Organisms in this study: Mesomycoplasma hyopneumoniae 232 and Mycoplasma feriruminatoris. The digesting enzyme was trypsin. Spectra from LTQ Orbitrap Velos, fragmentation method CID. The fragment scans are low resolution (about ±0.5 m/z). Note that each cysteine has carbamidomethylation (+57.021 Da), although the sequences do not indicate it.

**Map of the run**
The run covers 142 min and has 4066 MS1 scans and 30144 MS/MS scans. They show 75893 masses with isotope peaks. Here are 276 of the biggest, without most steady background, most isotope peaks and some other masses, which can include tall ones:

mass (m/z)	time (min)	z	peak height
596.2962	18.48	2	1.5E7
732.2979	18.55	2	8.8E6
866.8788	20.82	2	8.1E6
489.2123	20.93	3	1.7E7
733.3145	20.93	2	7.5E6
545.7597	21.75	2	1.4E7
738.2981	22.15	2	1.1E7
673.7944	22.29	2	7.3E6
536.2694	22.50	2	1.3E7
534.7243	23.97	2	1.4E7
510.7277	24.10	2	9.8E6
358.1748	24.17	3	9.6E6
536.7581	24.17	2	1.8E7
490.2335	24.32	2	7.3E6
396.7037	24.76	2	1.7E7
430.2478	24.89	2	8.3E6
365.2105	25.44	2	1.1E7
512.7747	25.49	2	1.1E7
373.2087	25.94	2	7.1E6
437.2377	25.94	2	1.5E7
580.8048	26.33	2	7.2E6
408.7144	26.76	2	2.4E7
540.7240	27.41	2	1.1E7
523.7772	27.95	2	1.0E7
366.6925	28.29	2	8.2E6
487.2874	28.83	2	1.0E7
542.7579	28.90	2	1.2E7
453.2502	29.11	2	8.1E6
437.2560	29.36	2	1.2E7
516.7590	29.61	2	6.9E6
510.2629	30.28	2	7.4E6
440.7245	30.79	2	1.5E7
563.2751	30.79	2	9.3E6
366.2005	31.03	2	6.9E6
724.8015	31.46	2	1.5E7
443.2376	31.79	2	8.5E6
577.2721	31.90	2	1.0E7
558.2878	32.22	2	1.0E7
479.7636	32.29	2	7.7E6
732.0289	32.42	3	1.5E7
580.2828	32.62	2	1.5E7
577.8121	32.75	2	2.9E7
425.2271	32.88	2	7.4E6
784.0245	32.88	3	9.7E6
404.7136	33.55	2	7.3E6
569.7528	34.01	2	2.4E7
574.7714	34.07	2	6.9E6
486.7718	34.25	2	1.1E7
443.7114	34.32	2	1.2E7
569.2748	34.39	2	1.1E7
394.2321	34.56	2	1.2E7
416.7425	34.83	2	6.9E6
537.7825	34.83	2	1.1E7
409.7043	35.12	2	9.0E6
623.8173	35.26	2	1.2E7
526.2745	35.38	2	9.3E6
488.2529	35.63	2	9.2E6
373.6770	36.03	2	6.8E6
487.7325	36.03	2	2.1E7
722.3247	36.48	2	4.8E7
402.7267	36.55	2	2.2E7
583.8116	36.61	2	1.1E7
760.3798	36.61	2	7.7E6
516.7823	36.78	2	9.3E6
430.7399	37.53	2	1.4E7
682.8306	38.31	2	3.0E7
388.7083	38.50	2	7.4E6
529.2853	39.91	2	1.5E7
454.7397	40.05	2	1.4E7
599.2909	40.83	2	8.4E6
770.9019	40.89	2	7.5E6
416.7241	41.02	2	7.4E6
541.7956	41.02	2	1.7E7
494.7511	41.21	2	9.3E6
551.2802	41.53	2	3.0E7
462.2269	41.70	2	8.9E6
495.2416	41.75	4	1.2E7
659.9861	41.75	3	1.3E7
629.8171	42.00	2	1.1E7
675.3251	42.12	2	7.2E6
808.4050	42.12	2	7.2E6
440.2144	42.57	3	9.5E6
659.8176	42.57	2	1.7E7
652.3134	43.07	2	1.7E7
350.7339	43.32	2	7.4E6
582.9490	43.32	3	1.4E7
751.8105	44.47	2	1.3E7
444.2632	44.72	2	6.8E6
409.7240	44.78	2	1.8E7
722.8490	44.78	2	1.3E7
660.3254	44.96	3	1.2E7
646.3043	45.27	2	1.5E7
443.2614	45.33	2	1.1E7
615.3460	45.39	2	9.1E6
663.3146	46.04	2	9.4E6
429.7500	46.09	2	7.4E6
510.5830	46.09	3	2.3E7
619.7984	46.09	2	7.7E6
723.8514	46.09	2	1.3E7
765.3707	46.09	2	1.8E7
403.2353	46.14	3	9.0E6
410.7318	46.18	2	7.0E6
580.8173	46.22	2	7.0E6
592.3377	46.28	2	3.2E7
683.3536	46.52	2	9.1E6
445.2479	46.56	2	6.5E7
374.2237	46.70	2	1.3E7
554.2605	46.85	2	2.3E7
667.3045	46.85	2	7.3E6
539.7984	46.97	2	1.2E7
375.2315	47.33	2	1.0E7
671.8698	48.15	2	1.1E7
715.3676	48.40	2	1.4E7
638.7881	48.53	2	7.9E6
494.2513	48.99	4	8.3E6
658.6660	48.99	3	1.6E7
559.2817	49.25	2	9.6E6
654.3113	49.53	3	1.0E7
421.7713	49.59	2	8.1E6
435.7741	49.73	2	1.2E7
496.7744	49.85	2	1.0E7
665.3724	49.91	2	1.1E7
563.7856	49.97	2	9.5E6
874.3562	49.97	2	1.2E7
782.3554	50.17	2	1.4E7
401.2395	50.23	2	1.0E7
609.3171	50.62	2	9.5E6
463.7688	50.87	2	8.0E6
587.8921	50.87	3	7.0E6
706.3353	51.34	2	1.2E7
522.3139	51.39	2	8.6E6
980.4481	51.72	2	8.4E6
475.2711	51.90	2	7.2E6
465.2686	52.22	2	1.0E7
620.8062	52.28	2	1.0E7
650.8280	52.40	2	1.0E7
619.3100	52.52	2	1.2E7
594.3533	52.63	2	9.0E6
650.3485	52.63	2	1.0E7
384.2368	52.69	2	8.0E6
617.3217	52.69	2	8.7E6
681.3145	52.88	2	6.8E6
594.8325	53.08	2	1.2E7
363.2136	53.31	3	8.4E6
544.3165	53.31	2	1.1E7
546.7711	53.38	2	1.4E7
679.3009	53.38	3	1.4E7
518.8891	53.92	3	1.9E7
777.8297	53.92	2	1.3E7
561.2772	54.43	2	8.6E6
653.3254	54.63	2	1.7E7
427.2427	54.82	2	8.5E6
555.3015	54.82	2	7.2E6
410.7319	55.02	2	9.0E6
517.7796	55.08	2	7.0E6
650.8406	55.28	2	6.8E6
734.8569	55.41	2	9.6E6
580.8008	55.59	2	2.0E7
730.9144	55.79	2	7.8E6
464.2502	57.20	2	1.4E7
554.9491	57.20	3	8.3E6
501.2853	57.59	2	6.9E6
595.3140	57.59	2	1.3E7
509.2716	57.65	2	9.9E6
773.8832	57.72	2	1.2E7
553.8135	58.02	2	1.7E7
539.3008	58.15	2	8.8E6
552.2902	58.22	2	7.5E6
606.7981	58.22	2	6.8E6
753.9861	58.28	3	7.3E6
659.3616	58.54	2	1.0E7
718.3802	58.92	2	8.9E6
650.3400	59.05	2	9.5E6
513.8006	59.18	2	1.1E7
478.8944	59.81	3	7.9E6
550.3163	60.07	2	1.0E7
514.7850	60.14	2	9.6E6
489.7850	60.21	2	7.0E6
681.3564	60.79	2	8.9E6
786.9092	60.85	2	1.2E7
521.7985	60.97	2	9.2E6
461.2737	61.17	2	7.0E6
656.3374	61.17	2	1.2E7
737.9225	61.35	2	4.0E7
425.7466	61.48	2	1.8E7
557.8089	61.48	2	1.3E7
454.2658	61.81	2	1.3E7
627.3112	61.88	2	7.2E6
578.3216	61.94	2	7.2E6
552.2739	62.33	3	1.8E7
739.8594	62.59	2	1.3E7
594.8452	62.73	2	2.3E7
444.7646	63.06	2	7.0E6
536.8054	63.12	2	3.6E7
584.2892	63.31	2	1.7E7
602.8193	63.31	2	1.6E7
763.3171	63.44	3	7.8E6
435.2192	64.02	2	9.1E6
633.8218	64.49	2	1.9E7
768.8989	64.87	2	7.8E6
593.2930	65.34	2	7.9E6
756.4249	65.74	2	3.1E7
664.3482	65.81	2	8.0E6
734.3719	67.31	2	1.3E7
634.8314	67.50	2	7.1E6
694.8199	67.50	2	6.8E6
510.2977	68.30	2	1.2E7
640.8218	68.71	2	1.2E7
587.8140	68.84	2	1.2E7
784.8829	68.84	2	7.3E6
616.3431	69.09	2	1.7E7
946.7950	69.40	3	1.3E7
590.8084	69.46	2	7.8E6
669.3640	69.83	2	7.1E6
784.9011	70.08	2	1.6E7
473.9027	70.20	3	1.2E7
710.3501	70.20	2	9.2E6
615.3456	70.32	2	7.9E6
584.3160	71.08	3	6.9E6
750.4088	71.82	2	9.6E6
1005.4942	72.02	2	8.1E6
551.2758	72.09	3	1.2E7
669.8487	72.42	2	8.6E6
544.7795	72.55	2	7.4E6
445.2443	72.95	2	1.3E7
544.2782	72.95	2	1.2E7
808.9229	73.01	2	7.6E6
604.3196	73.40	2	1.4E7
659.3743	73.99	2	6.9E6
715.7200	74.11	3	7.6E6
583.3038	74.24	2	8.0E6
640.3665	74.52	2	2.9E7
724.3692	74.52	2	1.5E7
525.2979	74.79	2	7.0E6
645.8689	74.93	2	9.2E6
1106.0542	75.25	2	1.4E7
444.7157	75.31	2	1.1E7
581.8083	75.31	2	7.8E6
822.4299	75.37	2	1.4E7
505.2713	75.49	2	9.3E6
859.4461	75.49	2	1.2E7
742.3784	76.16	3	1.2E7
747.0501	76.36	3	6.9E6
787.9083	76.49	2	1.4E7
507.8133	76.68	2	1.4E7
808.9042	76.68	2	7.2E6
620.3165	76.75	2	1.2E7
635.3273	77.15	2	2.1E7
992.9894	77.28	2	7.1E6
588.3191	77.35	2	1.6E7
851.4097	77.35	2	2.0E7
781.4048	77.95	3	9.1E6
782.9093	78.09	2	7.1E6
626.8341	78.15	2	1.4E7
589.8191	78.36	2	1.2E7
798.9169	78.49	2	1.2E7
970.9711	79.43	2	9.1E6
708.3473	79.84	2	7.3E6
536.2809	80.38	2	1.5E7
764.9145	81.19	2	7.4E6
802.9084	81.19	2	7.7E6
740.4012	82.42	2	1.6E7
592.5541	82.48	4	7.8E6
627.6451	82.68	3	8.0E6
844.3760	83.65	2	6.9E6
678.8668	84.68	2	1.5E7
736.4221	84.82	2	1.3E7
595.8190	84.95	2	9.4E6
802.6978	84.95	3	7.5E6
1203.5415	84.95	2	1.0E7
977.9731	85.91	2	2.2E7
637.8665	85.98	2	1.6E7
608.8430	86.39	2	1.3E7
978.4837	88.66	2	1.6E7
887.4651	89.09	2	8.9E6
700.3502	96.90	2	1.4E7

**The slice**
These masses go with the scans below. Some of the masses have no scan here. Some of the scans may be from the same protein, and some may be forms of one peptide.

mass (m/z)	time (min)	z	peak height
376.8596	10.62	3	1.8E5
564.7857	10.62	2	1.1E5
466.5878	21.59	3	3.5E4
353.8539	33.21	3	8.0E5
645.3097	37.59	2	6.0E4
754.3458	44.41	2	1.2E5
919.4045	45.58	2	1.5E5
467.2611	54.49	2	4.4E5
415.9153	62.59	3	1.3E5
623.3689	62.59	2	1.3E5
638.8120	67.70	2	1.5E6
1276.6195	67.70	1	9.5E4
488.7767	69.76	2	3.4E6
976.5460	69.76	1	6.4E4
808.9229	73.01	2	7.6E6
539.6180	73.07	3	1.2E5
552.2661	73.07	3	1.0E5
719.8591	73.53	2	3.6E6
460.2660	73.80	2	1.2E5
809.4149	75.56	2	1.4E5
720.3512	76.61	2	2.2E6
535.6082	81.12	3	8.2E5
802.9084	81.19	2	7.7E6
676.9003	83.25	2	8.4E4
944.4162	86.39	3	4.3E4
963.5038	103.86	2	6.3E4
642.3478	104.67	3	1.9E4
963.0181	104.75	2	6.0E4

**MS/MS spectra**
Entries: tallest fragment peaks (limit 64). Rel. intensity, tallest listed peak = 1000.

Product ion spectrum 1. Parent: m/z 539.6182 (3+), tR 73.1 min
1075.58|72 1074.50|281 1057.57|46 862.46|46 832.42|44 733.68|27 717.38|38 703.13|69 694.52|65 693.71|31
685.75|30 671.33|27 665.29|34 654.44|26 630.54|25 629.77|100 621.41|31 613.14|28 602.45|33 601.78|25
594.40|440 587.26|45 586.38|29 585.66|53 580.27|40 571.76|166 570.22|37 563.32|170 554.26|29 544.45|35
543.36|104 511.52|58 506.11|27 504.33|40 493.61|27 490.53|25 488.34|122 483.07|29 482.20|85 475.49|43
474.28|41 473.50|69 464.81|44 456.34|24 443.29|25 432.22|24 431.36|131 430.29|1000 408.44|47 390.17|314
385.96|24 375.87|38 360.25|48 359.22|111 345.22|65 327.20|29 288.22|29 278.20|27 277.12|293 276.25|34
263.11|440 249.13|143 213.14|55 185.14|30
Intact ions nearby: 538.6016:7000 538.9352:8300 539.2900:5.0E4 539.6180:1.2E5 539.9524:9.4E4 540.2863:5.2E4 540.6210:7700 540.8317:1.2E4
Peak assignments: 288.22 [y2] | 359.22 [y3] | 430.29 [y4] | 543.36 [y5] | 671.33 [y6] | 213.14 [b2] | 488.34 [b4] | 602.45 [b5] | 717.38 [b6] | 832.42 [b7] | 1074.50 [b9] | 594.40 [b10^2+] | 665.29 [b12^2+] | 654.44 [y6-NH3] | 185.14 [a2] | 629.77 [b11^2+ or y11^2+] | 431.36 [y4 iso1] | 544.45 [y5 iso1] | 1075.58 [b9 iso1]
Proposed peptide: LVFQNDDNQIAALR
Match confidence: 99%
Source protein: Uncharacterized protein (mhp493, Q600G2, Mesomycoplasma hyopneumoniae)

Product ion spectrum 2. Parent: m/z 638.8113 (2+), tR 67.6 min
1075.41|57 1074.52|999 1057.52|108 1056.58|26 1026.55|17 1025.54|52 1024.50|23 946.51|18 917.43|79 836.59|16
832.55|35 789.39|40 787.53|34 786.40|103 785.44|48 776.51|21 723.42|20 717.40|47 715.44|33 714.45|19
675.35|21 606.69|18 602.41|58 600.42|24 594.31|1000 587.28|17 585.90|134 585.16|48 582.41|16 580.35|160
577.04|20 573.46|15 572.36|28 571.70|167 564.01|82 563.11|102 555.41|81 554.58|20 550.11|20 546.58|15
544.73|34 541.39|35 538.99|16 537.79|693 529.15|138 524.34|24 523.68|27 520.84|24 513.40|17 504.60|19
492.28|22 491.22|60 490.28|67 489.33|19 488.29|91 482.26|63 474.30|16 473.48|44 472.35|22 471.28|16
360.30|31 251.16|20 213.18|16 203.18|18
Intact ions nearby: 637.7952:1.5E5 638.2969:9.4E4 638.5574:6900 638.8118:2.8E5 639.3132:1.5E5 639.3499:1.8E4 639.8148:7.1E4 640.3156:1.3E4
Compared with scan 1, this peptide measures about 340.22 Da lighter. Recurring here: scan 1's b4, b5, b6, b7 and b9. Moved by the same mass: scan 1's y5 to 203.18 (y2 here).
Peak assignments: 203.18 [y2] | 675.35 [y6] | 789.39 [y7] | 917.43 [y8] | 360.30 [b3] | 488.29 [b4] | 602.41 [b5] | 717.40 [b6] | 832.55 [b7] | 946.51 [b8] | 1074.52 [b9] | 1056.58 [b9-H2O] | 1057.52 [b9-NH3] | 489.33 [b4 iso1] | 1075.41 [b9 iso1]
Proposed peptide: LVFQNDDNQIA
Match confidence: 99%
Source protein: Uncharacterized protein (mhp493, Q600G2, Mesomycoplasma hyopneumoniae)

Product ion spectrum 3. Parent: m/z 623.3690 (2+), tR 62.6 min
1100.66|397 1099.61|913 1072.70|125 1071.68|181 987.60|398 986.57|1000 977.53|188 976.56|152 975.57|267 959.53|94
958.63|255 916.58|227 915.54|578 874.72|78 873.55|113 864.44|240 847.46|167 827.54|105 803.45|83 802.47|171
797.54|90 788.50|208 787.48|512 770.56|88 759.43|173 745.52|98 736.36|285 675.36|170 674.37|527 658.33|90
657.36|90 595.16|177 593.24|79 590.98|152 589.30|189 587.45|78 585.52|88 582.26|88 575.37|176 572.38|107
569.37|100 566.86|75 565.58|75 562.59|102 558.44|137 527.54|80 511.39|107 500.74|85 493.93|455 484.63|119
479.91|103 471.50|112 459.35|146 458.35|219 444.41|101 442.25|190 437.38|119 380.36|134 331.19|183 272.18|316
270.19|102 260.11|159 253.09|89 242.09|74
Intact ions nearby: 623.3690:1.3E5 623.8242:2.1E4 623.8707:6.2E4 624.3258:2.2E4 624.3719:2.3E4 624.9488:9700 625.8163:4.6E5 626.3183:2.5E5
Peak assignments: 260.11 [y2] | 331.19 [y3] | 459.35 [y4] | 572.38 [y5] | 847.46 [y8] | 976.56 [y9] | 566.86 [y10^2+] | 270.19 [b2] | 674.37 [b6] | 787.48 [b7] | 915.54 [b8] | 986.57 [b9] | 493.93 [b9^2+] | 1099.61 [b10] | 442.25 [y4-NH3] | 253.09 [b2-NH3] | 657.36 [b6-NH3] | 575.37 [a5] | 759.43 [a7] | 1071.68 [a10] | 675.36 [b6 iso1] | 788.50 [b7 iso1] | 916.58 [b8 iso1] | 987.60 [b9 iso1] | 1100.66 [b10 iso1]
Proposed peptide: IREGFALQALK
Match confidence: 99%
Source protein: Uncharacterized protein (mhp493, Q600G2, Mesomycoplasma hyopneumoniae)

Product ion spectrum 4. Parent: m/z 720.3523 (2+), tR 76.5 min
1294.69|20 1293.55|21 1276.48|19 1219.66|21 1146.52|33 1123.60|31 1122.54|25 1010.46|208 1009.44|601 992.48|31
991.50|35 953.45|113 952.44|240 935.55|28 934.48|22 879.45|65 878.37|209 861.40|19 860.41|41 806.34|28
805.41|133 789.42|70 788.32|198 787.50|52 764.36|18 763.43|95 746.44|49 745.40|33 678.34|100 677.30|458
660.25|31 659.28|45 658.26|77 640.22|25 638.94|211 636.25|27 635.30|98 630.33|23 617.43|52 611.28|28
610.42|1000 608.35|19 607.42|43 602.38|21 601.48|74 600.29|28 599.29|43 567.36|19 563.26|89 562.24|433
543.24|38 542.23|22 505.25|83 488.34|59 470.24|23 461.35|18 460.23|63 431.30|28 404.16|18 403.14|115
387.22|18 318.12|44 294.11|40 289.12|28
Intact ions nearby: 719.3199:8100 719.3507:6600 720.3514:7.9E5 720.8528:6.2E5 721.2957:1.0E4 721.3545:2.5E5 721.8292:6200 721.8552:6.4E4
Peak assignments: 294.11 [y2] | 563.26 [y5] | 677.30 [y6] | 805.41 [y7] | 952.44 [y8] | 1009.44 [y9] | 505.25 [y9^2+] | 1122.54 [y10] | 562.24 [y10^2+] | 1219.66 [y11] | 610.42 [y11^2+] | 638.94 [y12^2+] | 318.12 [b3] | 431.30 [b4] | 635.30 [b6] | 763.43 [b7] | 1146.52 [b11] | 1293.55 [b12] | 788.32 [y7-NH3] | 991.50 [y9-H2O] | 470.24 [b5-H2O] | 617.43 [b6-H2O] | 745.40 [b7-H2O] | 746.44 [b7-NH3] | 860.41 [b8-NH3] | 460.23 [a5] | 403.14 [y7^2+ or a4] | 636.25 [b6 iso1] | 678.34 [y6 iso1] | 764.36 [b7 iso1] | 789.42 [y7-NH3 iso1] | 806.34 [y7 iso1] | 861.40 [b8-NH3 iso1] | 953.45 [y8 iso1] | 1010.46 [y9 iso1] | 1294.69 [b12 iso1]
Proposed peptide: YGPIGFQNGPDFK
Match confidence: 99%
Source protein: Uncharacterized protein (mhp493, Q600G2, Mesomycoplasma hyopneumoniae) (or a close relative)

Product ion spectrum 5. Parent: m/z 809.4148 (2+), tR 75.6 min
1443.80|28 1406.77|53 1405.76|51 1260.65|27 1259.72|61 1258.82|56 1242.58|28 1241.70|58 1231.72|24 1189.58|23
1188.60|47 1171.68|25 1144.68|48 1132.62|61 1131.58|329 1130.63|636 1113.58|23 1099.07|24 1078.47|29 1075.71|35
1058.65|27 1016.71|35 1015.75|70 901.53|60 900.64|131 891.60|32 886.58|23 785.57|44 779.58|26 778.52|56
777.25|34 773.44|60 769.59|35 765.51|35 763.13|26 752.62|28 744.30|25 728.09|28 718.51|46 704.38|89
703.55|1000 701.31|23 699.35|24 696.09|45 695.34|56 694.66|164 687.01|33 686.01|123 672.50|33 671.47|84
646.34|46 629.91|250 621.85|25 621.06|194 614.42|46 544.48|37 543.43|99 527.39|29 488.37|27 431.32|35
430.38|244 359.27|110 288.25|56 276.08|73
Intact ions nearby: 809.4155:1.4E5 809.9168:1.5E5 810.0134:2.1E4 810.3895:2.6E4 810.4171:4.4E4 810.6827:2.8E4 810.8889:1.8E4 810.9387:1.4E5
Against scan 1, the neutral mass is about 0.98 Da heavier. The peaks in common include that scan's b4, y2, y3, y4, y5 and y6.
Peak assignments: 288.25 [y2] | 359.27 [y3] | 430.38 [y4] | 543.43 [y5] | 671.47 [y6] | 785.57 [y7] | 900.64 [y8] | 1130.63 [y10] | 1258.82 [y11] | 629.91 [y11^2+] | 1405.76 [y12] | 703.55 [y12^2+] | 488.37 [b4] | 718.51 [b6] | 1188.60 [b10] | 1259.72 [b11] | 1443.80 [b13] | 1113.58 [y10-NH3] | 621.06 [y11-H2O^2+] | 694.66 [y12-H2O^2+] | 701.31 [b6-NH3] | 1171.68 [b10-NH3] | 1231.72 [a11] | 431.32 [y4 iso1] | 544.48 [y5 iso1] | 672.50 [y6 iso1] | 901.53 [y8 iso1] | 1131.58 [y10 iso1] | 1189.58 [b10 iso1] | 1260.65 [b11 iso1] | 1406.77 [y12 iso1]
Proposed peptide: LVFQN[Deamidated]DDNQIAALR
Match confidence: 95%
Source protein: Uncharacterized protein (mhp493, Q600G2, Mesomycoplasma hyopneumoniae)

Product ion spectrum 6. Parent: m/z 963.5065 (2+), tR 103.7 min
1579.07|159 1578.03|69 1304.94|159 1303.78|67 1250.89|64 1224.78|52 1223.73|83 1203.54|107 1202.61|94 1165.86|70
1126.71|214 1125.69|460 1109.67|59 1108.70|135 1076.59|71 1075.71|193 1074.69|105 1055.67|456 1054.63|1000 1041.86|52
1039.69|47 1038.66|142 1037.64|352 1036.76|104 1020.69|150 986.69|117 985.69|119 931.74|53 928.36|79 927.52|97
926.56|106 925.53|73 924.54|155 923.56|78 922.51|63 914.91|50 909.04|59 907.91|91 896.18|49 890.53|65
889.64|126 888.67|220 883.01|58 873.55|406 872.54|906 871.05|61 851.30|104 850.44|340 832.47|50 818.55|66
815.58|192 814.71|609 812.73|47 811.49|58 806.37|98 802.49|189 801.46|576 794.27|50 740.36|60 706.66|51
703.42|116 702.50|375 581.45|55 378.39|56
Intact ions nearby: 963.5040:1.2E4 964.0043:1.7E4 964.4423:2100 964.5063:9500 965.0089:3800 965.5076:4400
Peak assignments: 378.39 [y4] | 1075.71 [y9] | 1203.54 [y10] | 1304.94 [y11] | 850.44 [y15^2+] | 1037.64 [b9] | 1223.73 [b10] | 872.54 [y8-NH3] | 706.66 [b7-NH3] | 1020.69 [b9-NH3] | 1303.78 [b11-NH3] | 873.55 [y8-NH3 iso1] | 1038.66 [b9 iso1] | 1076.59 [y9 iso1] | 1224.78 [b10 iso1]
Proposed peptide: LIAPNITQWWPN[Deamidated]ISGSK
Match confidence: 65%
Not ruled out: LIAPNITQ[Deamidated]WWPNISGSK (10%); LIAPN[Deamidated]ITQWWPNISGSK (10%); something unlisted (15%)
The fragments leave the site open.
Source protein: Uncharacterized protein (mhp493, Q600G2, Mesomycoplasma hyopneumoniae)

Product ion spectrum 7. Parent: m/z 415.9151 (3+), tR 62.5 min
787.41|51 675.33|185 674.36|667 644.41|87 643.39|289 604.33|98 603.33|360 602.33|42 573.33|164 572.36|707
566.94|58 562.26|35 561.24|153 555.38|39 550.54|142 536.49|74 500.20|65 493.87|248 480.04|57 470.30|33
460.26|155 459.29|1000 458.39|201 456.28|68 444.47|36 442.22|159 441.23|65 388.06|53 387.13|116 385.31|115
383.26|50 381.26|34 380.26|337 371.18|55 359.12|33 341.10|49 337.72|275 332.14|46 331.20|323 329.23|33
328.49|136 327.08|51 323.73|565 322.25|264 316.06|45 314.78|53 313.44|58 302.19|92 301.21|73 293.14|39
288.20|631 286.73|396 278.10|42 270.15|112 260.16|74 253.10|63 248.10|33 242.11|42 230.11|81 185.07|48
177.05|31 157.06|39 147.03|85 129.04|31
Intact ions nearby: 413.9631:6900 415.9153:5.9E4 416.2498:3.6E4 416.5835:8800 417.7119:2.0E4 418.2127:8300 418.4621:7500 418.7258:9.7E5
Same neutral mass as scan 3, at another charge and at about the same time. The peaks in common include scan 3's b6, b7, b9^2+, y2, y3, y4, y5 and y10^2+.
Peak assignments: 147.03 [y1] | 260.16 [y2] | 331.20 [y3] | 459.29 [y4] | 230.11 [y4^2+] | 572.36 [y5] | 286.73 [y5^2+] | 643.39 [y6] | 322.25 [y6^2+] | 566.94 [y10^2+] | 270.15 [b2] | 456.28 [b4] | 603.33 [b5] | 302.19 [b5^2+] | 674.36 [b6] | 337.72 [b6^2+] | 787.41 [b7] | 458.39 [b8^2+] | 493.87 [b9^2+] | 550.54 [b10^2+] | 129.04 [y1-H2O] | 441.23 [y4-H2O] | 442.22 [y4-NH3] | 555.38 [y5-NH3] | 253.10 [b2-NH3] | 385.31 [b7-H2O^2+] | 371.18 [a3] | 460.26 [y4 iso1] | 573.33 [y5 iso1] | 604.33 [b5 iso1] | 644.41 [y6 iso1] | 675.33 [b6 iso1]
Proposed peptide: IREGFALQALK
Match confidence: 99%
Source protein: Uncharacterized protein (mhp493, Q600G2, Mesomycoplasma hyopneumoniae)

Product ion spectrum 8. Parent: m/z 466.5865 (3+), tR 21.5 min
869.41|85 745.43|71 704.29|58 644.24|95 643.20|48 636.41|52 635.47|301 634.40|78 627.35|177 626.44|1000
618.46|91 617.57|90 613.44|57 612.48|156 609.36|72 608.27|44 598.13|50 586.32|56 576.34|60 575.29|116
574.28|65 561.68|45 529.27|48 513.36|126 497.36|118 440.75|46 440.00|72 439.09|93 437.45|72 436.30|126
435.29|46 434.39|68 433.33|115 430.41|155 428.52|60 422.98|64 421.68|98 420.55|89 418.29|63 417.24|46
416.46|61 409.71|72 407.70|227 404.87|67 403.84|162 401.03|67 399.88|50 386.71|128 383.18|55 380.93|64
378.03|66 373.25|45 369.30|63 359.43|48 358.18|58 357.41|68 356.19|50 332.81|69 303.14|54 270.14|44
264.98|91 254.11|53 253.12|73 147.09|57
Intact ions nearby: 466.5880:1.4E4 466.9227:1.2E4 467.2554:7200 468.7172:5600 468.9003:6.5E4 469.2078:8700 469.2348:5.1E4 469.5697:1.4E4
Peak assignments: 147.09 [y1] | 373.25 [y3] | 529.27 [y4] | 644.24 [y5] | 386.71 [y6^2+] | 270.14 [b2] | 369.30 [b3] | 497.36 [b4] | 869.41 [b7] | 513.36 [b8^2+] | 617.57 [b10-H2O^2+] | 626.44 [b10^2+ or b5]
Proposed peptide: LRVQEQDRPEK
Match confidence: 99%
Source protein: Uncharacterized protein (mhp493, Q600G2, Mesomycoplasma hyopneumoniae)

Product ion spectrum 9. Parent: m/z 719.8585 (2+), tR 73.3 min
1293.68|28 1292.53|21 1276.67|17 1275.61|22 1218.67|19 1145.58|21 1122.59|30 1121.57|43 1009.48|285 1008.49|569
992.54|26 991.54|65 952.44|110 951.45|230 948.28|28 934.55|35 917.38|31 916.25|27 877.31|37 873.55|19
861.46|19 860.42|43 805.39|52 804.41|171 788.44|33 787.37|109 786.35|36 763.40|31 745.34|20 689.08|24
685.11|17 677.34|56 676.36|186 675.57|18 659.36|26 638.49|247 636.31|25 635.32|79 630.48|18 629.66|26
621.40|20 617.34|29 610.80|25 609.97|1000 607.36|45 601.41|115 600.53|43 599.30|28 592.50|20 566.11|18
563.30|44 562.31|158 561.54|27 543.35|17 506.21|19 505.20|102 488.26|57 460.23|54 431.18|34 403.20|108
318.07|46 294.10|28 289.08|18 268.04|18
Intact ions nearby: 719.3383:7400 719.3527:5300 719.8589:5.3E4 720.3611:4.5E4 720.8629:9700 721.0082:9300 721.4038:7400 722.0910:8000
Peak assignments: 294.10 [y2] | 505.20 [y4] | 562.31 [y5] | 676.36 [y6] | 804.41 [y7] | 951.45 [y8] | 1008.49 [y9] | 1121.57 [y10] | 609.97 [y11^2+] | 638.49 [y12^2+] | 318.07 [b3] | 431.18 [b4] | 635.32 [b6] | 763.40 [b7] | 877.31 [b8] | 1145.58 [b11] | 1292.53 [b12] | 659.36 [y6-NH3] | 786.35 [y7-H2O] | 787.37 [y7-NH3] | 991.54 [y9-NH3] | 617.34 [b6-H2O] | 745.34 [b7-H2O] | 860.42 [b8-NH3] | 917.38 [b9-NH3] | 403.20 [a4] | 460.23 [a5] | 607.36 [a6] | 506.21 [y4 iso1] | 563.30 [y5 iso1] | 636.31 [b6 iso1] | 677.34 [y6 iso1] | 788.44 [y7-NH3 iso1] | 805.39 [y7 iso1] | 861.46 [b8-NH3 iso1] | 952.44 [y8 iso1] | 992.54 [y9-NH3 iso1] | 1009.48 [y9 iso1] | 1122.59 [y10 iso1]
Proposed peptide: YGPLGFQNGPNFK
Match confidence: 99%
Source protein: Uncharacterized protein (mhp493, Q600G2, Mesomycoplasma hyopneumoniae)

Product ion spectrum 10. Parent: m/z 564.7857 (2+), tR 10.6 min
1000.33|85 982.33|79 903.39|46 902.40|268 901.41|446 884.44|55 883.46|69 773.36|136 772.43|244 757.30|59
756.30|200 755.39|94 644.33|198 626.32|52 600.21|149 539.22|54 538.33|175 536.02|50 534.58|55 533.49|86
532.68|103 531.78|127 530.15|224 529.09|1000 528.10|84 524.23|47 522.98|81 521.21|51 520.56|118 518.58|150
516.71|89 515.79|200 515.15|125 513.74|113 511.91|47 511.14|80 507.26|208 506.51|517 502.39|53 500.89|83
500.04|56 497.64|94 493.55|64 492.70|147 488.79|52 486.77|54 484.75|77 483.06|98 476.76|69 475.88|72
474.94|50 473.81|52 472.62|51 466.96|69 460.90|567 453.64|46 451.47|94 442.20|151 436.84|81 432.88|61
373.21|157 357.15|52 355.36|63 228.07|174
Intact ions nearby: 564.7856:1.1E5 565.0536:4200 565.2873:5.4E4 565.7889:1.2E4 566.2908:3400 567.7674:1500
Relative to scan 8, this peptide measures about 269.18 Da lighter. The peaks in common include scan 8's y3, y4 and y5. Shifted by that mass: scan 8's b4 to 228.07 (b2 here), b7 to 600.21 (b5 here).
Peak assignments: 373.21 [y3] | 529.09 [y4] | 644.33 [y5] | 772.43 [y6] | 901.41 [y7] | 451.47 [y7^2+] | 515.15 [y8^2+] | 228.07 [b2] | 357.15 [b3] | 600.21 [b5] | 756.30 [b6] | 982.33 [b8] | 626.32 [y5-H2O] | 883.46 [y7-H2O] | 506.51 [y8-H2O^2+] | 530.15 [y4 iso1] | 757.30 [b6 iso1] | 773.36 [y6 iso1] | 902.40 [y7 iso1]
Proposed peptide: VQEQDRPEK
Match confidence: 99%
Source protein: Uncharacterized protein (mhp493, Q600G2, Mesomycoplasma hyopneumoniae)

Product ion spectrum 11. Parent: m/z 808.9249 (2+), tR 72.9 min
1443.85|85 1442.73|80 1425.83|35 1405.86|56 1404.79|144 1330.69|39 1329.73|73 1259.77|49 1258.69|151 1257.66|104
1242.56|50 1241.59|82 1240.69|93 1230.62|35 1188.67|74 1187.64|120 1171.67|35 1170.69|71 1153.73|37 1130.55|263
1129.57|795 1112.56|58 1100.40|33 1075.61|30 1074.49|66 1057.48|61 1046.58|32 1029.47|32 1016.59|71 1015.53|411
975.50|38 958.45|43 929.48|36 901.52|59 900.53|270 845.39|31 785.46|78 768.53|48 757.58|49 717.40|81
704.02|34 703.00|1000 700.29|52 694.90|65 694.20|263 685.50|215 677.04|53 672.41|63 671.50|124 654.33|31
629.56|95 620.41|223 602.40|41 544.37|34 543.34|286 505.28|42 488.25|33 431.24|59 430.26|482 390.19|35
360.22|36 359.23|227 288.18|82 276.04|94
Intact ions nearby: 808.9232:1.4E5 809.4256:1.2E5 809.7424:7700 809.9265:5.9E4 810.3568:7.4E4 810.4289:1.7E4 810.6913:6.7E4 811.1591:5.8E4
Same neutral mass as scan 1, at another charge and at about the same time. Recurring here: that scan's b5, b6, b9, y2, y3, y4, y5 and y6.
Peak assignments: 288.18 [y2] | 359.23 [y3] | 430.26 [y4] | 543.34 [y5] | 671.50 [y6] | 785.46 [y7] | 900.53 [y8] | 1015.53 [y9] | 1129.57 [y10] | 1257.66 [y11] | 629.56 [y11^2+] | 1404.79 [y12] | 703.00 [y12^2+] | 360.22 [b3] | 488.25 [b4] | 602.40 [b5] | 717.40 [b6] | 1074.49 [b9] | 1187.64 [b10] | 1258.69 [b11] | 1329.73 [b12] | 1442.73 [b13] | 654.33 [y6-NH3] | 768.53 [y7-NH3] | 1112.56 [y10-NH3] | 620.41 [y11-H2O^2+] | 700.29 [b6-NH3] | 929.48 [b8-NH3] | 1057.48 [b9-NH3] | 1170.69 [b10-NH3] | 1425.83 [b13-NH3] | 1046.58 [a9] | 1230.62 [a11] | 1240.69 [b11-H2O or y11-NH3] | 431.24 [y4 iso1] | 544.37 [y5 iso1] | 672.41 [y6 iso1] | 901.52 [y8 iso1] | 1016.59 [y9 iso1] | 1075.61 [b9 iso1] | 1130.55 [y10 iso1] | 1171.67 [b10-NH3 iso1] | 1188.67 [b10 iso1] | 1259.77 [b11 iso1] | 1330.69 [b12 iso1] | 1405.86 [y12 iso1] | 1443.85 [b13 iso1]
Proposed peptide: LVFQNDDNQIAALR
Match confidence: 99%
Source protein: Uncharacterized protein (mhp493, Q600G2, Mesomycoplasma hyopneumoniae)

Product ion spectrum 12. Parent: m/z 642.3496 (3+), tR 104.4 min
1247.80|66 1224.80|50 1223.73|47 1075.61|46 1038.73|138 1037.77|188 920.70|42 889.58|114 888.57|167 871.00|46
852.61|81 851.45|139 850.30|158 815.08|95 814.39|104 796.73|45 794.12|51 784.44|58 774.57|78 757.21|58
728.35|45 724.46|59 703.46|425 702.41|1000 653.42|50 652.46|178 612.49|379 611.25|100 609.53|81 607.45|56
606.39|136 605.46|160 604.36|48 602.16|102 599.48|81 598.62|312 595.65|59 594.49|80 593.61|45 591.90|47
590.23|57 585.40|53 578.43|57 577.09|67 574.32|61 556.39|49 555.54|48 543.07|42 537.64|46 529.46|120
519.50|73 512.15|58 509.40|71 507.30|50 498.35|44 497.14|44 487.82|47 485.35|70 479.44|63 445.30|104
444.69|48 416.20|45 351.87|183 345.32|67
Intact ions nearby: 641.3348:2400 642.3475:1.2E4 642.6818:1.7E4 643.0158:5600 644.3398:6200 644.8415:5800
Peak assignments: 605.46 [y6] | 702.41 [y7] | 351.87 [y7^2+] | 888.57 [y8] | 602.16 [y10^2+] | 652.46 [y11^2+] | 814.39 [y14^2+] | 850.30 [y15^2+] | 509.40 [b5] | 1037.77 [b9] | 519.50 [b9^2+] | 1223.73 [b10] | 612.49 [b10^2+] | 774.57 [b13^2+] | 703.46 [y7 iso1] | 889.58 [y8 iso1] | 1038.73 [b9 iso1]
Proposed peptide: LIAPNITQWWPNISGSK
Match confidence: 99%
Source protein: Uncharacterized protein (mhp493, Q600G2, Mesomycoplasma hyopneumoniae)

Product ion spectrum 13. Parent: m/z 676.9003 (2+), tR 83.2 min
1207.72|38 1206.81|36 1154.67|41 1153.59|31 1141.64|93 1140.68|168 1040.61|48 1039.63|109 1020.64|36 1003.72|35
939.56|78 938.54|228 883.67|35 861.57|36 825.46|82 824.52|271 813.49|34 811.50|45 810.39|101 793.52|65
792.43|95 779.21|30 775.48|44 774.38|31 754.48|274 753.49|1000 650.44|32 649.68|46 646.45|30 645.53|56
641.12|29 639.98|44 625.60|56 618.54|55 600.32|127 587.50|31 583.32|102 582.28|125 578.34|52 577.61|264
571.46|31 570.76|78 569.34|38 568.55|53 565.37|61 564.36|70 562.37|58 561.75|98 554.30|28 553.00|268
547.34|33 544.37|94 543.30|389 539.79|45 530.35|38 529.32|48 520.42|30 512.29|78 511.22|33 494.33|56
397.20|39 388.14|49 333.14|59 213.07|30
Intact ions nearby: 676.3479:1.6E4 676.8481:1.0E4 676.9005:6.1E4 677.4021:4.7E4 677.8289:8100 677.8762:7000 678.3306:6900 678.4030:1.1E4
Peak assignments: 333.14 [y2] | 543.30 [y4] | 753.49 [y6] | 824.52 [y7] | 938.54 [y8] | 1039.63 [y9] | 520.42 [y9^2+] | 1140.68 [y10] | 213.07 [b2] | 529.32 [b5] | 600.32 [b6] | 810.39 [b8] | 1020.64 [b10] | 1206.81 [b11] | 561.75 [y10-H2O^2+] | 397.20 [b4-H2O] | 512.29 [b5-NH3] | 582.28 [b6-H2O] | 792.43 [b8-H2O] | 544.37 [y4 iso1] | 754.48 [y6 iso1] | 811.50 [b8 iso1] | 825.46 [y7 iso1] | 939.56 [y8 iso1] | 1040.61 [y9 iso1] | 1141.64 [y10 iso1]
Proposed peptide: VLTTNAPLPLWK
Match confidence: 99%
Source protein: Uncharacterized protein (mhp493, Q600G2, Mesomycoplasma hyopneumoniae)

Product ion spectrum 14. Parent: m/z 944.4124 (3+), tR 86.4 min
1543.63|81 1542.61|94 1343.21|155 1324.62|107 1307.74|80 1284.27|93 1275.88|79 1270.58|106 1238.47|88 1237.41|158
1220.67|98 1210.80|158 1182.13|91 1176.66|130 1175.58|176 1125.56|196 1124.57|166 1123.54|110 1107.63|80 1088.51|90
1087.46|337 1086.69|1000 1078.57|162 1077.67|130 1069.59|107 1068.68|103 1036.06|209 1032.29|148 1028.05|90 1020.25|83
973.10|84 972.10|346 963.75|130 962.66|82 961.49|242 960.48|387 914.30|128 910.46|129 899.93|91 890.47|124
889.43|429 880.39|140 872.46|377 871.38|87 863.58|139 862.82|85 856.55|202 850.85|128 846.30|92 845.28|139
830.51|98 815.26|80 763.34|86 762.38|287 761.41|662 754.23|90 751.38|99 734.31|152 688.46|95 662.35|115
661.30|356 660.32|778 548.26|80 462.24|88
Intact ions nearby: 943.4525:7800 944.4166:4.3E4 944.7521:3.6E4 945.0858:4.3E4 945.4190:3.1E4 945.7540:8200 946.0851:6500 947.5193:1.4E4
Peak assignments: 462.24 [y3] | 660.32 [y5] | 761.41 [y6] | 889.43 [y7] | 960.48 [y8] | 1088.51 [y9] | 1175.58 [y10] | 754.23 [y13^2+] | 751.38 [b6] | 880.39 [b7] | 1123.54 [b9] | 1237.41 [b10] | 1324.62 [b11] | 1542.61 [b13] | 872.46 [b15^2+] | 972.10 [b17^2+] | 1036.06 [b18^2+] | 1086.69 [b19^2+] | 1343.21 [b23^2+] | 871.38 [y7-H2O] | 1182.13 [y20-H2O^2+] | 548.26 [b5-NH3] | 734.31 [b6-NH3] | 863.58 [b15-H2O^2+] | 1077.67 [b19-H2O^2+] | 661.30 [y5 iso1] | 762.38 [y6 iso1] | 890.47 [y7 iso1] | 961.49 [y8 iso1] | 1176.66 [y10 iso1] | 1238.47 [b10 iso1] | 1543.63 [b13 iso1]
Proposed peptide: VFFGNWENENSSMNSQAQTPTWEK
Match confidence: 99%
Source protein: Uncharacterized protein (mhp493, Q600G2, Mesomycoplasma hyopneumoniae)

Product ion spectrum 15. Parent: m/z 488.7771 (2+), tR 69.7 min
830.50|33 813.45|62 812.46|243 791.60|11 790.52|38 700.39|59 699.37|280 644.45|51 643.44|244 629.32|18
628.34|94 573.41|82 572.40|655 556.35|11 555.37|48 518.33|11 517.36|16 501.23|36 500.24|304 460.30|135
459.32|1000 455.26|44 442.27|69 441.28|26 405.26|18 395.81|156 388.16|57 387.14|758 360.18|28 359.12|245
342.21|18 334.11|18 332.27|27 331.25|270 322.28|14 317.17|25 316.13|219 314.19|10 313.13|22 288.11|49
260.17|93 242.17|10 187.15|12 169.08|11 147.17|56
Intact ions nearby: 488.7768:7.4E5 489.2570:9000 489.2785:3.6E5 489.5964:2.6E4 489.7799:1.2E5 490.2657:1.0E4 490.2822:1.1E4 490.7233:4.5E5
Compared with scan 3, the neutral mass is about 269.18 Da lighter. Shared peaks include that scan's y2, y3, y4 and y5.
Peak assignments: 147.17 [y1] | 260.17 [y2] | 331.25 [y3] | 459.32 [y4] | 572.40 [y5] | 643.44 [y6] | 790.52 [y7] | 395.81 [y7^2+] | 441.28 [y4-H2O] | 442.27 [y4-NH3] | 555.37 [y5-NH3] | 169.08 [b2-H2O] | 316.13 [b3-H2O] | 387.14 [b4-H2O] | 500.24 [b5-H2O] | 628.34 [b6-H2O] | 699.37 [b7-H2O] | 812.46 [b8-H2O] | 388.16 [b4-H2O iso1] | 460.30 [y4 iso1] | 501.23 [b5-H2O iso1] | 556.35 [y5-NH3 iso1] | 573.41 [y5 iso1] | 644.45 [y6 iso1] | 791.60 [y7 iso1]
Proposed peptide: EGFALQALK
Match confidence: 99%
Source protein: Uncharacterized protein (mhp493, Q600G2, Mesomycoplasma hyopneumoniae)

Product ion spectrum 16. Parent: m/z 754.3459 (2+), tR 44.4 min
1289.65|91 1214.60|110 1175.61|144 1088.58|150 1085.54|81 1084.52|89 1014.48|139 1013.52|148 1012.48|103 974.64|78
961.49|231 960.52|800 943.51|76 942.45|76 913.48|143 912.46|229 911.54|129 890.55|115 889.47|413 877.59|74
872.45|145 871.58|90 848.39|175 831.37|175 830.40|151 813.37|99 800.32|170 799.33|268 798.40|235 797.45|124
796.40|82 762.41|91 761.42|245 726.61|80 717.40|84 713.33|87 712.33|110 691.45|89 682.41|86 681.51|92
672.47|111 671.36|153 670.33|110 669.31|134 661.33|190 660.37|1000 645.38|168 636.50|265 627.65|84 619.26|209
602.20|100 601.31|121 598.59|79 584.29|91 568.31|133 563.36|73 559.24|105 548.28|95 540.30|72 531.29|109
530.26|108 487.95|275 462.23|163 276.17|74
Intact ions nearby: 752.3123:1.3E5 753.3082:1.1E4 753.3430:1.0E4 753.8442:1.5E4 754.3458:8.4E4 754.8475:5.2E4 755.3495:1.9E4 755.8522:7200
Relative to scan 14, the neutral mass is about 1323.54 Da lighter. Recurring here: scan 14's y3, y5, y6, y7, y8, y9 and y10.
Peak assignments: 276.17 [y2] | 462.23 [y3] | 563.36 [y4] | 660.37 [y5] | 761.42 [y6] | 889.47 [y7] | 960.52 [y8] | 1088.58 [y9] | 1175.61 [y10] | 1289.65 [y11] | 645.38 [y11^2+] | 548.28 [b5] | 619.26 [b6] | 848.39 [b8] | 872.45 [y7-NH3] | 942.45 [y8-H2O] | 530.26 [b5-H2O] | 531.29 [b5-NH3] | 601.31 [b6-H2O] | 830.40 [b8-H2O] | 831.37 [b8-NH3] | 1214.60 [b11-H2O] | 661.33 [y5 iso1] | 762.41 [y6 iso1] | 890.55 [y7 iso1] | 961.49 [y8 iso1]
Proposed peptide: SMNSQAQTPTWEK
Match confidence: 99%
Source protein: Uncharacterized protein (mhp493, Q600G2, Mesomycoplasma hyopneumoniae)

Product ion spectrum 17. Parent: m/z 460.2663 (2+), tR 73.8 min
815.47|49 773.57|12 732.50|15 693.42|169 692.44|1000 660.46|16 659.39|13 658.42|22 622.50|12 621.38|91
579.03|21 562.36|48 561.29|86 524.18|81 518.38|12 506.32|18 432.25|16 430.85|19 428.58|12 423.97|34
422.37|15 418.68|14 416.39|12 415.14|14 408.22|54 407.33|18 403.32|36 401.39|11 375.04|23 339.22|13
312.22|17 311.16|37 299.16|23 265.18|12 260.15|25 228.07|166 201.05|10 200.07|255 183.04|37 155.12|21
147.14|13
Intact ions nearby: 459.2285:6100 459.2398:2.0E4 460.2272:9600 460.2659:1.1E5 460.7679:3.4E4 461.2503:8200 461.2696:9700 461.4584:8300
Peak assignments: 147.14 [y1] | 260.15 [y2] | 621.38 [y5] | 311.16 [y5^2+] | 692.44 [y6] | 403.32 [y7^2+] | 228.07 [b2] | 299.16 [b3] | 200.07 [a2] | 622.50 [y5 iso1] | 693.42 [y6 iso1]
Proposed peptide: NIADVFIK
Match confidence: 99%
Source protein: Uncharacterized protein (mhp493, Q600G2, Mesomycoplasma hyopneumoniae)

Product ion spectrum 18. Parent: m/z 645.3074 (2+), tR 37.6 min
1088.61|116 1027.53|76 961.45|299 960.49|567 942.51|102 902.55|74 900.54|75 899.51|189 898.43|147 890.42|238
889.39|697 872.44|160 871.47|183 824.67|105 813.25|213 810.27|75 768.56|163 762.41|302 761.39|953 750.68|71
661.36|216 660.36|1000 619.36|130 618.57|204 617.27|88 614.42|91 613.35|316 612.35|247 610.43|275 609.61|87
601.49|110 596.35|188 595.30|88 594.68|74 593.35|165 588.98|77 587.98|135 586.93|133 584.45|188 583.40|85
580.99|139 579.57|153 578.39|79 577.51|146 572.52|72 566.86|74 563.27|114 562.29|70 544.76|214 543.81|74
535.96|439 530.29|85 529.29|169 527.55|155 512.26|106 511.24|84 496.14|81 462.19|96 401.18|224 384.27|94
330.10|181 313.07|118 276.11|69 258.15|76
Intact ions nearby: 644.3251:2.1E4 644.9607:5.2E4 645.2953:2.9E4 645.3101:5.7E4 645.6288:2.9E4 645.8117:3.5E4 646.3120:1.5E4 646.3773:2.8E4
Compared with scan 16, this peptide measures about 218.08 Da lighter. The peaks in common include scan 16's y2, y3, y4, y5, y6, y7, y8 and y9. Moved by the same mass: scan 16's b5 to 330.10 (b3 here), b6 to 401.18 (b4 here).
Peak assignments: 276.11 [y2] | 462.19 [y3] | 563.27 [y4] | 660.36 [y5] | 761.39 [y6] | 889.39 [y7] | 960.49 [y8] | 1088.61 [y9] | 544.76 [y9^2+] | 330.10 [b3] | 401.18 [b4] | 529.29 [b5] | 258.15 [y2-H2O] | 871.47 [y7-H2O] | 942.51 [y8-H2O] | 535.96 [y9-H2O^2+] | 313.07 [b3-NH3] | 511.24 [b5-H2O] | 512.26 [b5-NH3] | 612.35 [b6-H2O] | 810.27 [b8-H2O] | 661.36 [y5 iso1] | 762.41 [y6 iso1] | 890.42 [y7 iso1] | 961.45 [y8 iso1]
Proposed peptide: NSQAQTPTWEK
Match confidence: 99%
Source protein: Uncharacterized protein (mhp493, Q600G2, Mesomycoplasma hyopneumoniae)

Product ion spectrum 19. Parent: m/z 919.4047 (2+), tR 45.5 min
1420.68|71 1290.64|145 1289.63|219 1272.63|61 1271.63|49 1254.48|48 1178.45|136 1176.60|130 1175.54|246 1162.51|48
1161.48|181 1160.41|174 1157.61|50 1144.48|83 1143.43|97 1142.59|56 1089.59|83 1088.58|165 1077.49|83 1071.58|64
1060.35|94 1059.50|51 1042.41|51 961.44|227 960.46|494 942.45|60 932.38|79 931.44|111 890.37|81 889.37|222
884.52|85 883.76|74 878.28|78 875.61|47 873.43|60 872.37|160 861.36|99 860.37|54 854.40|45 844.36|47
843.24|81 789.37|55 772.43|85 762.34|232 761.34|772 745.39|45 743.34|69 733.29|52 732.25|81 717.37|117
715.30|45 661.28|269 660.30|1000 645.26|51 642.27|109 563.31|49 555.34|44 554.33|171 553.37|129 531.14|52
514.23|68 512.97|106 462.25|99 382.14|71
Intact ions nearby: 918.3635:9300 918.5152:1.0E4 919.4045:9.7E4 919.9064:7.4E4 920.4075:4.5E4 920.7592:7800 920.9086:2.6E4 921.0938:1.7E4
Against scan 16, the neutral mass is about 330.12 Da heavier. Recurring here: scan 16's y4, y5, y6, y7, y8, y9, y10 and y11. Shifted by that mass: scan 16's b5 to 878.28 (b8 here), b8 to 1178.45 (b11 here).
Peak assignments: 462.25 [y3] | 563.31 [y4] | 660.30 [y5] | 761.34 [y6] | 889.37 [y7] | 960.46 [y8] | 1088.58 [y9] | 1175.54 [y10] | 1289.63 [y11] | 1420.68 [y12] | 878.28 [b8] | 1077.49 [b10] | 1178.45 [b11] | 642.27 [y5-H2O] | 743.34 [y6-H2O] | 872.37 [y7-NH3] | 942.45 [y8-H2O] | 1071.58 [y9-NH3] | 1157.61 [y10-H2O] | 1271.63 [y11-H2O] | 1272.63 [y11-NH3] | 531.14 [b5-H2O] | 732.25 [b7-H2O] | 860.37 [b8-H2O] | 861.36 [b8-NH3] | 1059.50 [b10-H2O] | 1060.35 [b10-NH3] | 1160.41 [b11-H2O] | 1161.48 [b11-NH3] | 661.28 [y5 iso1] | 762.34 [y6 iso1] | 873.43 [y7-NH3 iso1] | 890.37 [y7 iso1] | 961.44 [y8 iso1] | 1089.59 [y9 iso1] | 1162.51 [b11-NH3 iso1] | 1176.60 [y10 iso1] | 1290.64 [y11 iso1]
Proposed peptide: ENSSMNSQAQTPTWEK
Match confidence: 99%
Source protein: Uncharacterized protein (mhp493, Q600G2, Mesomycoplasma hyopneumoniae)

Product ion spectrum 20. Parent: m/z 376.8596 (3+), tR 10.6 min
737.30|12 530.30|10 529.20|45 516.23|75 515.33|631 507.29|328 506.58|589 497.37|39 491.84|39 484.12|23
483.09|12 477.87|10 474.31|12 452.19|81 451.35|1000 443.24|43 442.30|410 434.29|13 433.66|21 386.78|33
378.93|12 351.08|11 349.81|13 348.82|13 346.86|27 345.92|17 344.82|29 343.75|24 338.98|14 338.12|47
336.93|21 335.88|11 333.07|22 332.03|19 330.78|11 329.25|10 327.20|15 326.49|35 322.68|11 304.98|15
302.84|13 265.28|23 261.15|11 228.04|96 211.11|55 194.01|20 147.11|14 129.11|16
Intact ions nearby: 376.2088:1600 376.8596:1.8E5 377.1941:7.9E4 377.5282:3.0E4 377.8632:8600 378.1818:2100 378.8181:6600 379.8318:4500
Same neutral mass as scan 10, at another charge and at about the same time. The peaks in common include that scan's b2, y4, y7^2+ and y8^2+.
Peak assignments: 529.20 [y4] | 265.28 [y4^2+] | 386.78 [y6^2+] | 451.35 [y7^2+] | 515.33 [y8^2+] | 228.04 [b2] | 491.84 [b8^2+] | 442.30 [y7-H2O^2+] | 211.11 [b2-NH3] | 530.30 [y4 iso1]
Proposed peptide: VQEQDRPEK
Match confidence: 99%
Source protein: Uncharacterized protein (mhp493, Q600G2, Mesomycoplasma hyopneumoniae)

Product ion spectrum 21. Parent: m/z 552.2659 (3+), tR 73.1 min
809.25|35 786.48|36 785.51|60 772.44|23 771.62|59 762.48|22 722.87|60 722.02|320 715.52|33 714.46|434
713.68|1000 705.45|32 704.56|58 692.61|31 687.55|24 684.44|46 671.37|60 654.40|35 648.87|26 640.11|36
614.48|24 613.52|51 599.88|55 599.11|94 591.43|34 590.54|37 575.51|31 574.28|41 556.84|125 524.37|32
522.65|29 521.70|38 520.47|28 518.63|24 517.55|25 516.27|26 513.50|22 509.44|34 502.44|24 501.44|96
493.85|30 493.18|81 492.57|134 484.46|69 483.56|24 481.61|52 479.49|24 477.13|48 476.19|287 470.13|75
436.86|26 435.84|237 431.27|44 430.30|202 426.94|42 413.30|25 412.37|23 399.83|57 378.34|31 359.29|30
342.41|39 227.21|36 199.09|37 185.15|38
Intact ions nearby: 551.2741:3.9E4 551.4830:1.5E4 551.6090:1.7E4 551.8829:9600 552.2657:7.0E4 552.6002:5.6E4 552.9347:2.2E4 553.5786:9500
Compared with scan 11, the neutral mass is about 37.94 Da heavier. The peaks in common include scan 11's y3, y4, y6 and y7. Moved by the same mass, divided by the ion's charge: that scan's y12^2+ to 722.02.
Peak assignments: 359.29 [y3] | 430.30 [y4] | 671.37 [y6] | 785.51 [y7] | 722.02 [y12^2+] | 435.84 [b7^2+] | 492.57 [b8^2+] | 556.84 [b9^2+] | 185.15 [a2] | 431.27 [y4 iso1] | 786.48 [y7 iso1]
Proposed peptide: LVFQNDDNQIAALR with a calcium ion in place of two protons (+37.947 Da) (unlocalised)
Match confidence: 90%
Source protein: Uncharacterized protein (mhp493, Q600G2, Mesomycoplasma hyopneumoniae)

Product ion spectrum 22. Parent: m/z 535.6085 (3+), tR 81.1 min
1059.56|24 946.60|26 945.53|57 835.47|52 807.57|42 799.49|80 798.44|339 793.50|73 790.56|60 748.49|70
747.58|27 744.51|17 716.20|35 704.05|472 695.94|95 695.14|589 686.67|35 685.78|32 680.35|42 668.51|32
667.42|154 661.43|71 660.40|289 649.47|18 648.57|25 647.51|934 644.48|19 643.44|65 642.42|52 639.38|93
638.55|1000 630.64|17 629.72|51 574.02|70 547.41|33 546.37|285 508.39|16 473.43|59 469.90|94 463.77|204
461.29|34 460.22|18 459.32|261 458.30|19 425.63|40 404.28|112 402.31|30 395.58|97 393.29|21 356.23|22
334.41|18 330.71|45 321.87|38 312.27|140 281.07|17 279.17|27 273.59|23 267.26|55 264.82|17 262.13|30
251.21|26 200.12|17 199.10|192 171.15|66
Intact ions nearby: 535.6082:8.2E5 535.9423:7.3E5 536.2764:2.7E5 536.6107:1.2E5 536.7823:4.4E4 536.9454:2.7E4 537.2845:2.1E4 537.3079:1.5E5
Peak assignments: 402.31 [y3] | 459.32 [y4] | 546.37 [y5] | 660.40 [y6] | 330.71 [y6^2+] | 807.57 [y7] | 404.28 [y7^2+] | 469.90 [y8^2+] | 647.51 [y11^2+] | 704.05 [y12^2+] | 199.10 [b2] | 312.27 [b3] | 667.42 [b6] | 798.44 [b7] | 945.53 [b8] | 473.43 [b8^2+] | 1059.56 [b9] | 574.02 [b10^2+] | 642.42 [y6-H2O] | 643.44 [y6-NH3] | 638.55 [y11-H2O^2+] | 695.14 [y12-H2O^2+] | 171.15 [a2] | 395.58 [y7-H2O^2+ or y7-NH3^2+] | 460.22 [y4 iso1] | 547.41 [y5 iso1] | 644.48 [y6-NH3 iso1] | 661.43 [y6 iso1] | 668.51 [b6 iso1] | 799.49 [b7 iso1] | 946.60 [b8 iso1]
Proposed peptide: VVIPEEMFNSGNIR
Match confidence: 99%
Source protein: Uncharacterized protein (mhp493, Q600G2, Mesomycoplasma hyopneumoniae)

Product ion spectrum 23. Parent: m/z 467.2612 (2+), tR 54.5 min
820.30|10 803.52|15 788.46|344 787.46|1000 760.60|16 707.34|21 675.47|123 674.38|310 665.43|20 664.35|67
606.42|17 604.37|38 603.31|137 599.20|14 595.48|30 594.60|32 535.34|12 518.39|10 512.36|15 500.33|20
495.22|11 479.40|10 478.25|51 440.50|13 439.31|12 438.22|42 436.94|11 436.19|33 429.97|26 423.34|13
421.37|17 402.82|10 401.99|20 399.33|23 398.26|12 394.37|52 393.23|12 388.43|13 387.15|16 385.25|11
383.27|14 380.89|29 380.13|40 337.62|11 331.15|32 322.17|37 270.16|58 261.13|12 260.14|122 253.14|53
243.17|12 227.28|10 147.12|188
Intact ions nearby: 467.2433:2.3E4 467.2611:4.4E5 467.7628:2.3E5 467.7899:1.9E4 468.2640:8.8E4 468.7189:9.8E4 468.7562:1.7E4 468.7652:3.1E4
Relative to scan 3, this peptide measures about 312.22 Da lighter. Shared peaks include that scan's b2, b6 and b7. Shifted by that mass: scan 3's b8 to 603.31 (b5 here), y4 to 147.12 (y1 here), y5 to 260.14 (y2 here), y9 to 664.35 (y6 here).
Peak assignments: 147.12 [y1] | 260.14 [y2] | 331.15 [y3] | 478.25 [y4] | 664.35 [y6] | 270.16 [b2] | 399.33 [b3] | 603.31 [b5] | 674.38 [b6] | 787.46 [b7] | 253.14 [b2-NH3] | 438.22 [b4-H2O] | 479.40 [y4 iso1] | 604.37 [b5 iso1] | 665.43 [y6 iso1] | 675.47 [b6 iso1] | 788.46 [b7 iso1]
Proposed peptide: IREGFALQ
Match confidence: 99%
Source protein: Uncharacterized protein (mhp493, Q600G2, Mesomycoplasma hyopneumoniae)

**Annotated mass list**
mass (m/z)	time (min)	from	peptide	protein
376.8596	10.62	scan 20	VQEQDRPEK	mhp493
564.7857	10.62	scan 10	VQEQDRPEK	mhp493
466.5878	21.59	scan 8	LRVQEQDRPEK	mhp493
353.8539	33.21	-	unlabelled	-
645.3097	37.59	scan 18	NSQAQTPTWEK	mhp493
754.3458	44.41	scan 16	SMNSQAQTPTWEK	mhp493
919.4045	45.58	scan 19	ENSSMNSQAQTPTWEK	mhp493
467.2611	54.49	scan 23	IREGFALQ	mhp493
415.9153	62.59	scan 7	IREGFALQALK	mhp493
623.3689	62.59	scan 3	IREGFALQALK	mhp493
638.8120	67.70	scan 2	LVFQNDDNQIA	mhp493
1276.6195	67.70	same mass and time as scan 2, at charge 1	LVFQNDDNQIA	mhp493
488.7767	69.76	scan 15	EGFALQALK	mhp493
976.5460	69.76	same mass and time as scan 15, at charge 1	EGFALQALK	mhp493
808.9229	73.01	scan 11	LVFQNDDNQIAALR	mhp493
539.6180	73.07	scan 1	LVFQNDDNQIAALR	mhp493
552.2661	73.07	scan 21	LVFQNDDNQIAALR + a calcium ion in place of two protons (+37.947 Da) (site open)	mhp493
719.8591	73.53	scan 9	YGPLGFQNGPNFK	mhp493
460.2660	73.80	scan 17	NIADVFIK	mhp493
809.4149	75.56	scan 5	LVFQN[Deamidated]DDNQIAALR	mhp493
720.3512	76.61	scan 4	YGPIGFQNGPDFK	mhp493 (or a close relative)
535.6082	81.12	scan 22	VVIPEEMFNSGNIR	mhp493
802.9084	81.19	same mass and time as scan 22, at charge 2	VVIPEEMFNSGNIR	mhp493
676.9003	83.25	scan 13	VLTTNAPLPLWK	mhp493
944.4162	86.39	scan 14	VFFGNWENENSSMNSQAQTPTWEK	mhp493
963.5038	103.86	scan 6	LIAPNITQWWPN[Deamidated]ISGSK (site uncertain)	mhp493
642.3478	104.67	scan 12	LIAPNITQWWPNISGSK	mhp493
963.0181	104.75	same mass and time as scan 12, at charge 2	LIAPNITQWWPNISGSK	mhp493

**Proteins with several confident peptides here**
- Scans 1, 2, 3, 4, 5, 6, 7, 8, 9, 10, 11, 12, 13, 14, 15, 16, 17, 18, 19, 20, 21, 22 and 23: 17 peptides of Uncharacterized protein (mhp493, Q600G2, Mesomycoplasma hyopneumoniae). These scans cover residues 1641-1648, 1659-1675, 1683-1717, 1728-1752, 1758-1780 and 1795-1808 of its 1879 residues. 1 of the peptides could also come from a close relative.